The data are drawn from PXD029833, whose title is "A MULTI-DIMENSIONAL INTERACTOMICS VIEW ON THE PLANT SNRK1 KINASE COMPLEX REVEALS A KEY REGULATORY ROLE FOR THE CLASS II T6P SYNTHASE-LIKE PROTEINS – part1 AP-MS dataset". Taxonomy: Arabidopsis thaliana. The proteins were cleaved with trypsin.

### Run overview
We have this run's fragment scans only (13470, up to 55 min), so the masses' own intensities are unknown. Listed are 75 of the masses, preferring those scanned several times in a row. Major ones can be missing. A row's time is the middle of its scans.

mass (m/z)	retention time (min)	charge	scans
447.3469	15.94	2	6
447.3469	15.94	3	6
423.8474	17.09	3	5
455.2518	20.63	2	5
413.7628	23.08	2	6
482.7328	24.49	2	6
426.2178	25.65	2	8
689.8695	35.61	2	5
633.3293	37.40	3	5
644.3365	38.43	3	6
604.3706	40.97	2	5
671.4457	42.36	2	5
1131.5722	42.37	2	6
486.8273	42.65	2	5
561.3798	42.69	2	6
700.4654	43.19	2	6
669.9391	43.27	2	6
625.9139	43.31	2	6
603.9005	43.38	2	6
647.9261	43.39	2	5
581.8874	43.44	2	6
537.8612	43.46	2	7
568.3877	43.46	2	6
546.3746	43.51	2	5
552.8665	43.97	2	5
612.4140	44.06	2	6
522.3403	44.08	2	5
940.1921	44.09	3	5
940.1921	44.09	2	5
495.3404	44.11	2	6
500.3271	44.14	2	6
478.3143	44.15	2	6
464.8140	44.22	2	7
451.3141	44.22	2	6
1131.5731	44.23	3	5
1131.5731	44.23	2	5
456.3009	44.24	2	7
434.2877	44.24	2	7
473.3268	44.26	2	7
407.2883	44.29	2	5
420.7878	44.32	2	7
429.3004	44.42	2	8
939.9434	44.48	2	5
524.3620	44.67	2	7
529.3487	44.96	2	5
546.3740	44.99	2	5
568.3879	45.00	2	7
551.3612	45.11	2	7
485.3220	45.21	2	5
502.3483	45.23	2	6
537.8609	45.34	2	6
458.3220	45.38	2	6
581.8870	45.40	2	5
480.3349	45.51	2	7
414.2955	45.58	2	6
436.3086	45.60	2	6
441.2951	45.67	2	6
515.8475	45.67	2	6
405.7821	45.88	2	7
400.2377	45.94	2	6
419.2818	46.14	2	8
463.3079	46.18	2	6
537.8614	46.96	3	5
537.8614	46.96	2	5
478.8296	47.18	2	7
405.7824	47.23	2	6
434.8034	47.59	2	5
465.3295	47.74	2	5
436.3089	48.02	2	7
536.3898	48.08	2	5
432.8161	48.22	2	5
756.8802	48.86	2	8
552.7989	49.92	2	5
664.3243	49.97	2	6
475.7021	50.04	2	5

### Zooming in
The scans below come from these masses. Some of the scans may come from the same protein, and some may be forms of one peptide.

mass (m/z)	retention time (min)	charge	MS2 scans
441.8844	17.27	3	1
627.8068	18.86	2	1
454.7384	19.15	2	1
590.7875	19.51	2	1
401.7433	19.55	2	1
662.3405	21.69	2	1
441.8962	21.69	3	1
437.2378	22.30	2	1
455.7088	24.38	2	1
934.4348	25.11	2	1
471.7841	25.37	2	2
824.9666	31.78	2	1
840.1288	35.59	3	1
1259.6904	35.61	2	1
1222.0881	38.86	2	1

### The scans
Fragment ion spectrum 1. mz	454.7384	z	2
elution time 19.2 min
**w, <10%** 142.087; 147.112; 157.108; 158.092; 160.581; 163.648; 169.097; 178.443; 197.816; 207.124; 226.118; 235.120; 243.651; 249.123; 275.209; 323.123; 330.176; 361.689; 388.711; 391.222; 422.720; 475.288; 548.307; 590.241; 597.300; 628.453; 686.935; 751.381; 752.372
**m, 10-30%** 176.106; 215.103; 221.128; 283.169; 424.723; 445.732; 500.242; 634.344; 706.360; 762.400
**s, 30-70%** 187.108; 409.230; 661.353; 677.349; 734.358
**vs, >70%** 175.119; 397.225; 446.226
Best candidate: DVERPHR, fairly high, 85%; or other, very low, 15%
Fragment ions:
157.11: y1-H2O
158.09: y1-NH3
175.12: y1
187.11: a2
207.12: int PH-CO
215.10: b2
235.12: int PH
283.17: y4++
388.71: y6-NH3++
391.22: y3-H2O
397.23: y6++
409.23: y3
445.73: prec-H2O++
446.23: prec-NH3++
500.24: b4
548.31: y4-NH3
597.30: b5
677.35: y5-NH3
706.36: a6
734.36: b6

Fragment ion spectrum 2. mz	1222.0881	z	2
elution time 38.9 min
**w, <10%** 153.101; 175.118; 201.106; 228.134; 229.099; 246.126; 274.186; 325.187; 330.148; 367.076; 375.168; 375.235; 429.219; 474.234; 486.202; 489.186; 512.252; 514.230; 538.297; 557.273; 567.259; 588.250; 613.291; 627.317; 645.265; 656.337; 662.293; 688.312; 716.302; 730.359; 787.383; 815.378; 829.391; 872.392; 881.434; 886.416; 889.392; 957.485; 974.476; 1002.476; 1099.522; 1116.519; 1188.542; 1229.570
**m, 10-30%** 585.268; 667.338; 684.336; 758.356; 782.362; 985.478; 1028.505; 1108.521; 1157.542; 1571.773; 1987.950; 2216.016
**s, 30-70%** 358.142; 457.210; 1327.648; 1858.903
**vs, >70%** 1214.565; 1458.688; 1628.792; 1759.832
Best candidate: AGVPMEVMGLMLGEFVDEYTVR, high, 99%
Fragment ions:
175.12: y1
201.11: int PM-CO
228.13: b3
229.10: int PM
274.19: y2
325.19: b4
358.14: int PME
375.24: y3
457.21: int VPME
538.30: y4
557.27: a6
567.26: b6-H2O
585.27: b6
588.25: int PMEVM
656.34: a7
667.34: y5
684.34: b7
782.36: y6
787.38: a8
815.38: b8
872.39: b9
881.43: y7
957.49: a10
985.48: b10
1028.51: y8
1099.52: y19-H2O++
1108.52: y19++
1116.52: b11
1157.54: y9
1214.57: y10
1327.65: y11
1458.69: y12
1571.77: y13
1628.79: y14
1759.83: y15
1858.90: y16
1987.95: y17

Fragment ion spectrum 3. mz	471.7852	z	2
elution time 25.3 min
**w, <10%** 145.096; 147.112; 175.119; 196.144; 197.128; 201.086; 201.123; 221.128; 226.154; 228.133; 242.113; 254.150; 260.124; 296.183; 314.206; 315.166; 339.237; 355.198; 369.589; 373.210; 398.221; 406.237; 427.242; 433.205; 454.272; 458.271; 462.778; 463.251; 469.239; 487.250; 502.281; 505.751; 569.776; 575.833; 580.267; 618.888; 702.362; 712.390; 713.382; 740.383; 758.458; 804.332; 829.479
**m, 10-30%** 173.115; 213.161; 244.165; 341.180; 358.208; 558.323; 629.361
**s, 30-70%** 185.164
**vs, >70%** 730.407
Best candidate: LVTASLNPK, high, 99%
Fragment ions:
147.11: y1
185.16: a2
201.12: int VT
213.16: b2
226.15: y2-H2O
228.13: int LN
242.11: int TAS-H2O
244.17: y2
260.12: int TAS
314.21: b3
315.17: int SLN
341.18: y3-NH3
358.21: y3
373.21: int TASL
406.24: y8-H2O++
462.78: prec-H2O++
558.32: y5
629.36: y6
712.39: y7-H2O
713.38: y7-NH3
730.41: y7
829.48: y8

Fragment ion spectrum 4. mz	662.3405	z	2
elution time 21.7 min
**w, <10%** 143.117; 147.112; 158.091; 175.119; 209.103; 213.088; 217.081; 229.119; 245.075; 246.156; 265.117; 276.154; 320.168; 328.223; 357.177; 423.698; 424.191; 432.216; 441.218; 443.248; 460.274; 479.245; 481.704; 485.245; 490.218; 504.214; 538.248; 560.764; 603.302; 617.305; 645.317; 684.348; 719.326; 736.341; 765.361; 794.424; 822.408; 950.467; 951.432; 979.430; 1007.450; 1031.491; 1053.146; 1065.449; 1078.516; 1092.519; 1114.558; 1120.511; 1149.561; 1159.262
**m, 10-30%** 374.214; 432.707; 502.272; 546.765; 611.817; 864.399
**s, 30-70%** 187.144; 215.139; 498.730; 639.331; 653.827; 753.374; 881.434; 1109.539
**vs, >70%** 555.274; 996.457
Best candidate: TLIDQNHQQAR, high, 99%
Fragment ions:
158.09: y1-NH3
175.12: y1
187.14: a2
215.14: b2
229.12: int ID
246.16: y2
320.17: y5++
328.22: b3
357.18: int IDQ
374.21: y3
432.71: y7-NH3++
441.22: y7++
443.25: b4
485.25: y4-NH3
490.22: y8-NH3++
498.73: y8++
502.27: y4
546.77: y9-NH3++
555.27: y9++
603.30: y10-NH3++
611.82: y10++
639.33: y5
653.83: prec-NH3++
736.34: y6-NH3
753.37: y6
822.41: b7
864.40: y7-NH3
881.43: y7
950.47: b8
979.43: y8-NH3
996.46: y8
1078.52: b9
1092.52: y9-NH3
1109.54: y9
1149.56: b10

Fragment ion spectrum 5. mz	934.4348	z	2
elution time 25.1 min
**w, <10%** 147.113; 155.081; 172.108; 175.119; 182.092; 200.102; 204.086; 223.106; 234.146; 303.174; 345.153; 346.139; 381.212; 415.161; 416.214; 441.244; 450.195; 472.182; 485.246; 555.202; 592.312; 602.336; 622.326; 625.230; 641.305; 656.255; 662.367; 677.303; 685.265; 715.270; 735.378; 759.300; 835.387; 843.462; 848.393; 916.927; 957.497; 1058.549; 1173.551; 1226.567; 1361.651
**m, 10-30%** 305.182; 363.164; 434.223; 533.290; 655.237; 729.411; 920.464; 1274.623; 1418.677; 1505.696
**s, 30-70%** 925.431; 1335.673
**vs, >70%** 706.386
Best candidate: QAYSGSTDTNNPVVEASK, high, 99%
Fragment ions:
147.11: y1
172.11: a2
182.09: b2-H2O
200.10: b2
234.15: y2
305.18: y3
345.15: b3-H2O
346.14: b3-NH3
363.16: b3
416.21: y4-H2O
434.22: y4
450.20: b4
533.29: y5
729.41: y7
843.46: y8
925.43: prec-H2O++
957.50: y9
1058.55: y10
1274.62: y12
1361.65: y13
1418.68: y14
1505.70: y15

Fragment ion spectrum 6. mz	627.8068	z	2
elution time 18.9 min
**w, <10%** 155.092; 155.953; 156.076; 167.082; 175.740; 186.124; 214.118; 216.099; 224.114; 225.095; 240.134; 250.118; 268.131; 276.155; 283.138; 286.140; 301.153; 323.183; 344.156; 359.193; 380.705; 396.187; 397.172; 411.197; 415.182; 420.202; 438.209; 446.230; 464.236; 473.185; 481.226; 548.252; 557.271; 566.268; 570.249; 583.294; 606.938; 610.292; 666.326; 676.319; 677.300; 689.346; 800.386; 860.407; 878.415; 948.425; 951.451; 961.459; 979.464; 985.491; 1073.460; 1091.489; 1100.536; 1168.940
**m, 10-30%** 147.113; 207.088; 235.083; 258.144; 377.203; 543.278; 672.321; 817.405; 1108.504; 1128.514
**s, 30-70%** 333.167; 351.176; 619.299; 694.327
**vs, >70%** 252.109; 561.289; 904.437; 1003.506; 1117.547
Best candidate: HNVSQQPSTEK, high, 99%
Fragment ions:
147.11: y1
186.12: int NV-CO
214.12: int NV
216.10: int SQ
224.11: a2
235.08: b2-NH3
252.11: b2
258.14: y2-H2O
268.13: int PST-H2O
276.16: y2
283.14: int NVS-H2O
286.14: int PST
301.15: int NVS
323.18: a3
333.17: b3-H2O
344.16: int SQQ
351.18: b3
359.19: y3-H2O
377.20: y3
415.18: int PSTE
420.20: b4-H2O
438.21: b4
464.24: y4
481.23: b9-H2O++
543.28: y5-H2O
561.29: y5
566.27: b5
619.30: prec-NH3++
672.32: y6-NH3
676.32: b6-H2O
677.30: b6-NH3
689.35: y6
694.33: b6
800.39: y7-NH3
817.41: y7
860.41: b8-H2O
878.42: b8
904.44: y8
979.46: b9
985.49: y9-H2O
1003.51: y9
1108.50: b10
1117.55: y10

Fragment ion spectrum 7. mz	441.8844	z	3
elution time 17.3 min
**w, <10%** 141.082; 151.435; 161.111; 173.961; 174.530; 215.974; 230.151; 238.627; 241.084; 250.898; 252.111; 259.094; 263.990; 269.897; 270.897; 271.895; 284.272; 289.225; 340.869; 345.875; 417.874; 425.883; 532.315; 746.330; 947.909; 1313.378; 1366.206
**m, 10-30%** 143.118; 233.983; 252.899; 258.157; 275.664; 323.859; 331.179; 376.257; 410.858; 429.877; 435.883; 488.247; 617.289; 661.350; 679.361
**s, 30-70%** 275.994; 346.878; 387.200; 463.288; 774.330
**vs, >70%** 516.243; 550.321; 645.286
Best candidate: RTEEEESSSK[+14.0157]K, low, 50%; or RTEEEESSSKK[+14.0157], low, 40%
Positional isomers that this scan does not fully resolve.
Fragment ions under the best match:
230.15: int SK[+14.0157]
241.08: int EE-H2O
258.16: b2
259.09: int EE
275.66: y5++
289.23: y2
331.18: y6-H2O++
376.26: y3
387.20: b3
435.88: prec-H2O+++
463.29: y4
488.25: a4
516.24: b4
532.32: y5-H2O
550.32: y5
617.29: a5
645.29: b5
661.35: y6-H2O
679.36: y6
746.33: a6
774.33: b6

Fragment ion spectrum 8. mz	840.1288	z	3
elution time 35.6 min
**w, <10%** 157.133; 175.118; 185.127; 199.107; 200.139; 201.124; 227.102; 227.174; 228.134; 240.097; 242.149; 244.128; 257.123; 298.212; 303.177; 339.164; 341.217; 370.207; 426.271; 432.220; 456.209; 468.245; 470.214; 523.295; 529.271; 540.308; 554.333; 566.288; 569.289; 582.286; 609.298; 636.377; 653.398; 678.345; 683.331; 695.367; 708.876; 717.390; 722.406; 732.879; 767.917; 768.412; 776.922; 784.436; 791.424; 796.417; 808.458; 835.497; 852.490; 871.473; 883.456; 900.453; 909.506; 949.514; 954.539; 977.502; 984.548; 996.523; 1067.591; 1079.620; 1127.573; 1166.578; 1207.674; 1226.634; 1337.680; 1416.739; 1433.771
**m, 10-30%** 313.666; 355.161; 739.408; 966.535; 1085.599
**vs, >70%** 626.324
Best candidate: ALLQQVMSLTPEQINLLPPEQR, high, 99%
Fragment ions:
157.13: a2
175.12: y1
185.13: b2
199.11: int TP
200.14: int QV-CO
201.12: int SL
227.10: int PE
227.17: int LL
228.13: int QV
242.15: int LQ
257.12: int QQ
298.21: b3
303.18: y2
313.67: y5++
341.22: int INL
355.16: int PEQ
370.21: y6++
426.27: b4
432.22: y3
456.21: int TPEQ
468.25: int PEQI
529.27: y4
540.31: y9++
554.33: b5
582.29: int PEQIN
609.30: y5-NH3
626.32: y5
653.40: b6
695.37: int PEQINL
708.88: y12-NH3++
717.39: y12++
739.41: y6
767.92: y13++
784.44: b7
852.49: y7
871.47: b8
949.51: y8-NH3
966.54: y8
984.55: b9
1067.59: b10-H2O
1079.62: y9
1085.60: b10
1207.67: y10
1416.74: y12-NH3
1433.77: y12

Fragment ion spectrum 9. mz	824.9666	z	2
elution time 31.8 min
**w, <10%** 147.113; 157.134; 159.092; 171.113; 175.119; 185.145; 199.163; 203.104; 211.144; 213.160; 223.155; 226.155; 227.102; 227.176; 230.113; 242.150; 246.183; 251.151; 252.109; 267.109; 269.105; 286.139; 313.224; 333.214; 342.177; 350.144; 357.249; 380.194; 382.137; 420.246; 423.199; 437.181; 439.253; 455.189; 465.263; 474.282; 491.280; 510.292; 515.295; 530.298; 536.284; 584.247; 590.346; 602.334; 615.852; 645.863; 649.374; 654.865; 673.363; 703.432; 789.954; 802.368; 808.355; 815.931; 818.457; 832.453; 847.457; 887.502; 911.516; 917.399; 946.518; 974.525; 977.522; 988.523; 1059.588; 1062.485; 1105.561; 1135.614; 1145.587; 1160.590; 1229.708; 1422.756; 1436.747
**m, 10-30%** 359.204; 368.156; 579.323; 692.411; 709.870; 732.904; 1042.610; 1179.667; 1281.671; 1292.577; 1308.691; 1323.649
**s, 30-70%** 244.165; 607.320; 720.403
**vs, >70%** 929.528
Best candidate: AIGVEHIPELVASSVK, high, 99%
Fragment ions:
147.11: y1
157.13: a2
171.11: int IG
211.14: int IP
213.16: int LV
223.16: int HI-CO
227.10: int PE
242.15: b3
246.18: y2
251.15: int HI
267.11: int EH
286.14: int GVE
333.21: y3
380.19: int EHI
420.25: y4
423.20: int GVEH
439.25: int PELV
465.26: y9++
491.28: y5
510.29: int PELVA
530.30: b10++
579.32: a6
590.35: y6
607.32: b6
645.86: y12-H2O++
654.87: y12++
692.41: a7
703.43: y7
720.40: b7
732.90: y14++
911.52: y9-H2O
929.53: y9
946.52: b9
1042.61: y10
1059.59: b10
1179.67: y11
1229.71: b12
1308.69: y12

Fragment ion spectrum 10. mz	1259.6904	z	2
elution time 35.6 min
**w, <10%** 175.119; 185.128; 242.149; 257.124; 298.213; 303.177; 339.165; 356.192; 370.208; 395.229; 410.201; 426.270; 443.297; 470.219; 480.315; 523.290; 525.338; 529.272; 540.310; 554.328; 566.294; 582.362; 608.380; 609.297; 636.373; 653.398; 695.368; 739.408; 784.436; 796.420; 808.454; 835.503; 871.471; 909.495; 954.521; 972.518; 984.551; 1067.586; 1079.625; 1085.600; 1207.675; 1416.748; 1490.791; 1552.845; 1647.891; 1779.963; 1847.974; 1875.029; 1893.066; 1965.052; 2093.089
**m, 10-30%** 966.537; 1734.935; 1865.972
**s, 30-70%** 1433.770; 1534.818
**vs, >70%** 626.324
Same neutral mass as scan 8, in a different charge state and at about the same time. Shared peaks include that scan's y2, y4, y5, y6, y8, y9, y10 and y12.
Best candidate: ALLQQVMSLTPEQINLLPPEQR, high, 99%
Fragment ions:
175.12: y1
185.13: b2
242.15: int LQ
257.12: int QQ
298.21: b3
303.18: y2
356.19: int QQV
370.21: int LQQ
426.27: b4
529.27: y4
554.33: b5
609.30: y5-NH3
626.32: y5
636.37: b6-NH3
653.40: b6
695.37: int PEQINL
739.41: y6
784.44: b7
871.47: b8
966.54: y8
984.55: b9
1067.59: b10-H2O
1079.63: y9
1085.60: b10
1207.68: y10
1416.75: y12-NH3
1433.77: y12
1534.82: y13
1552.85: b14
1647.89: y14
1734.94: y15
1779.96: b16
1847.97: y16-H2O
1865.97: y16
1875.03: b17-H2O
1965.05: y17
2093.09: y18

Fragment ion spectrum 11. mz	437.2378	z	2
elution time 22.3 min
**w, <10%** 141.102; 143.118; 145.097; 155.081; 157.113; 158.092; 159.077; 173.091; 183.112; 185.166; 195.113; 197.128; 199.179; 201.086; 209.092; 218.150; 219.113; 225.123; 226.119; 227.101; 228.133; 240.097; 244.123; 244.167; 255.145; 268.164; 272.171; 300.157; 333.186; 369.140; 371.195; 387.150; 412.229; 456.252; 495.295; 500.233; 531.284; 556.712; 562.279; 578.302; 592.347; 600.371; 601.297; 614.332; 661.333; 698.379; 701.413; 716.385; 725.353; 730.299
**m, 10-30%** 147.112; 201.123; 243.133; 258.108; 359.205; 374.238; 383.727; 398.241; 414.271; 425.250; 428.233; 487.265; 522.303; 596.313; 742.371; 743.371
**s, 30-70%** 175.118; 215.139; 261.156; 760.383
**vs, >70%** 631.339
Best candidate: IEGAEINK, low, 50%; or LEGAEINK, low, 50%
I/L variants: identical fragment masses.
Fragment ions under the best match:
147.11: y1
173.09: int AE-CO
201.09: int AE
215.14: a2
225.12: b2-H2O
228.13: int IN
240.10: int EGA-H2O
243.13: b2
258.11: int EGA
261.16: y2
300.16: b3
371.20: b4
374.24: y3
387.15: int EGAE
428.23: prec-H2O++
500.23: b5
631.34: y6
742.37: y7-H2O
760.38: y7

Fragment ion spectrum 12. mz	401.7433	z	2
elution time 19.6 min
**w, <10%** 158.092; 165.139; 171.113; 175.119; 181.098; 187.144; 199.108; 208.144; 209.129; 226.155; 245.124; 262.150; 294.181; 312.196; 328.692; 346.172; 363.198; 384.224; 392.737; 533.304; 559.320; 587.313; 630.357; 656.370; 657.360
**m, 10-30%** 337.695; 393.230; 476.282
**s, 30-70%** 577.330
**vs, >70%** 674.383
Best candidate: KPTITSR, high, 99%
Fragment ions:
158.09: y1-NH3
171.11: int PT-CO
175.12: y1
181.10: int PT-H2O
199.11: int PT
208.14: b2-H2O
209.13: b2-NH3
226.16: b2
245.12: y2-NH3
262.15: y2
328.69: y6-H2O++
337.70: y6++
346.17: y3-NH3
363.20: y3
392.74: prec-H2O++
393.23: prec-NH3++
476.28: y4
559.32: y5-H2O
577.33: y5
656.37: y6-H2O
657.36: y6-NH3
674.38: y6

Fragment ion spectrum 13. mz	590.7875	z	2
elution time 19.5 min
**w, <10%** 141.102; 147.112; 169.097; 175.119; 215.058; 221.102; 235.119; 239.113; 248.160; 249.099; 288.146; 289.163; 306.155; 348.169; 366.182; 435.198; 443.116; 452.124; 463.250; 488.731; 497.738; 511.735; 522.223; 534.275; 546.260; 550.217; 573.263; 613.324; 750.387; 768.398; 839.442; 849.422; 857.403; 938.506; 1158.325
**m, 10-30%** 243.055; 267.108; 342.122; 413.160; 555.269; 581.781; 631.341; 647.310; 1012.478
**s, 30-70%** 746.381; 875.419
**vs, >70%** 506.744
Best candidate: APHEVTQENR, high, 99%
Fragment ions:
141.10: a2
169.10: b2
175.12: y1
235.12: int PH
239.11: int HE-CO
249.10: int HE-H2O
267.11: int HE
288.15: b3-H2O
289.16: y2
306.16: b3
435.20: b4
497.74: y8-H2O++
506.74: y8++
546.26: y4
555.27: y9++
581.78: prec-H2O++
647.31: y5
746.38: y6
857.40: y7-H2O
875.42: y7
1012.48: y8

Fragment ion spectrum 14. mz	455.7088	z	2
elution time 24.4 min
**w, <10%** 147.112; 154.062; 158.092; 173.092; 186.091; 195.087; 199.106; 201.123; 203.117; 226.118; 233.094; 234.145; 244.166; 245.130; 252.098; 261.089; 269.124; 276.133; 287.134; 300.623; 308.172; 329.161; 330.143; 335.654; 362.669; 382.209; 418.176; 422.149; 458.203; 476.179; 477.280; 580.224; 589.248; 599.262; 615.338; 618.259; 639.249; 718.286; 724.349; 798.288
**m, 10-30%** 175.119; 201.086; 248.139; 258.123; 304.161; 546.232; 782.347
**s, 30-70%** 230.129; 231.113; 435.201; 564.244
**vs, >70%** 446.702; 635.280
Best candidate: QFAEMER, high, 99%
Fragment ions:
158.09: y1-NH3
173.09: int AE-CO
175.12: y1
201.09: int AE
233.09: int EM-CO
248.14: a2
258.12: b2-H2O
261.09: int EM
276.13: b2
287.13: y2-NH3
304.16: y2
329.16: b3-H2O
330.14: b3-NH3
418.18: y3-NH3
435.20: y3
446.70: prec-H2O++
458.20: b4-H2O
546.23: y4-H2O
564.24: y4
589.25: b5-H2O
618.26: y5-NH3
635.28: y5
718.29: b6-H2O
782.35: y6

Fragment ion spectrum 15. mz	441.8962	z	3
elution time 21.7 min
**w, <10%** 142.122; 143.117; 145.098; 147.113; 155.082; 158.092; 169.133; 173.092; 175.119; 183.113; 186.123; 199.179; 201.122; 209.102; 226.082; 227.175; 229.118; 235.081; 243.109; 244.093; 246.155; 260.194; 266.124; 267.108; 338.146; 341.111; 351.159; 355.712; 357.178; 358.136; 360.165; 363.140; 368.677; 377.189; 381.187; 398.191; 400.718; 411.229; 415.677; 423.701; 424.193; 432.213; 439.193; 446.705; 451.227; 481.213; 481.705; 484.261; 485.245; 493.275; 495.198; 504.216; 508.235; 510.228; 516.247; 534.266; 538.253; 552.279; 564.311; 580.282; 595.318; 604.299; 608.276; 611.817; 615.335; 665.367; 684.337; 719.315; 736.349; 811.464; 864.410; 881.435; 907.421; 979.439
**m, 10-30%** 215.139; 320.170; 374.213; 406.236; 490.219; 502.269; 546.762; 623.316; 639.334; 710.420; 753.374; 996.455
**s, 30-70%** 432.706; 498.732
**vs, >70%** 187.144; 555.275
The same neutral mass as scan 4, in a different charge state and at about the same time. Recurring here: scan 4's y5, y5++, y6, y7, y8, y8++, y9++ and y10++.
Best candidate: TLIDQNHQQAR, high, 99%
Fragment ions:
158.09: y1-NH3
175.12: y1
187.14: a2
199.18: int LI-CO
201.12: int ID-CO
215.14: b2
227.18: int LI
229.12: int ID
243.11: int QN
244.09: int DQ
246.16: y2
266.12: int HQ
320.17: y5++
357.18: int IDQ
358.14: int DQN
368.68: y6-NH3++
374.21: y3
377.19: y6++
432.71: y7-NH3++
484.26: y4-H2O
485.25: y4-NH3
490.22: y8-NH3++
498.73: y8++
502.27: y4
546.76: y9-NH3++
555.28: y9++
611.82: y10++
639.33: y5
736.35: y6-NH3
753.37: y6
864.41: y7-NH3
881.44: y7
979.44: y8-NH3
996.46: y8

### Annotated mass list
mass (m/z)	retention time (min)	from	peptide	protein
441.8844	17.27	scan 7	RTEEEESSSK[+14.0157]K (site uncertain)	RPN10
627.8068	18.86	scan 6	HNVSQQPSTEK	Cyclin-like protein (A0A1P8AML1)
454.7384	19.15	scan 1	DVERPHR	Cyclin-like protein (A0A1P8AML1)
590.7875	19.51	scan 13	APHEVTQENR	CAS
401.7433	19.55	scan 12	KPTITSR	At5g22880 (or a close relative)
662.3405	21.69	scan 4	TLIDQNHQQAR	ESP1 (A0A178W8Y4)
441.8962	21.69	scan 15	TLIDQNHQQAR	ESP1 (A0A178W8Y4)
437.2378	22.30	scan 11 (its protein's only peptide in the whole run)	IEGAEINK (I or L uncertain)	KIN13A (or a close relative) (rests on one peptide)
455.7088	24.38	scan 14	QFAEMER	DUF7725 domain-containing protein (A0A178UAS7)
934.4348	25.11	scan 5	QAYSGSTDTNNPVVEASK	hypothetical protein (A0A178W1A5)
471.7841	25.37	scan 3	LVTASLNPK	ZOP1
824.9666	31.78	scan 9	AIGVEHIPELVASSVK	PIMT1
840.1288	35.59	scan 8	ALLQQVMSLTPEQINLLPPEQR	ESP1 (A0A178W8Y4)
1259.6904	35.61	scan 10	ALLQQVMSLTPEQINLLPPEQR	ESP1 (A0A178W8Y4)
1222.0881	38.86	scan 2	AGVPMEVMGLMLGEFVDEYTVR	RPN11

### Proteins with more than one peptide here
- Scans 1 and 6: 2 peptides of Cyclin-like protein (At1g70620, A0A1P8AML1). These scans cover residues 299-309 and 482-488 of its 630 residues.
- Scans 4, 8, 10 and 15: 2 peptides of ESP1 (AXX17_At1g68120, A0A178W8Y4). These scans cover residues 33-43 and 355-376 of its 388 residues.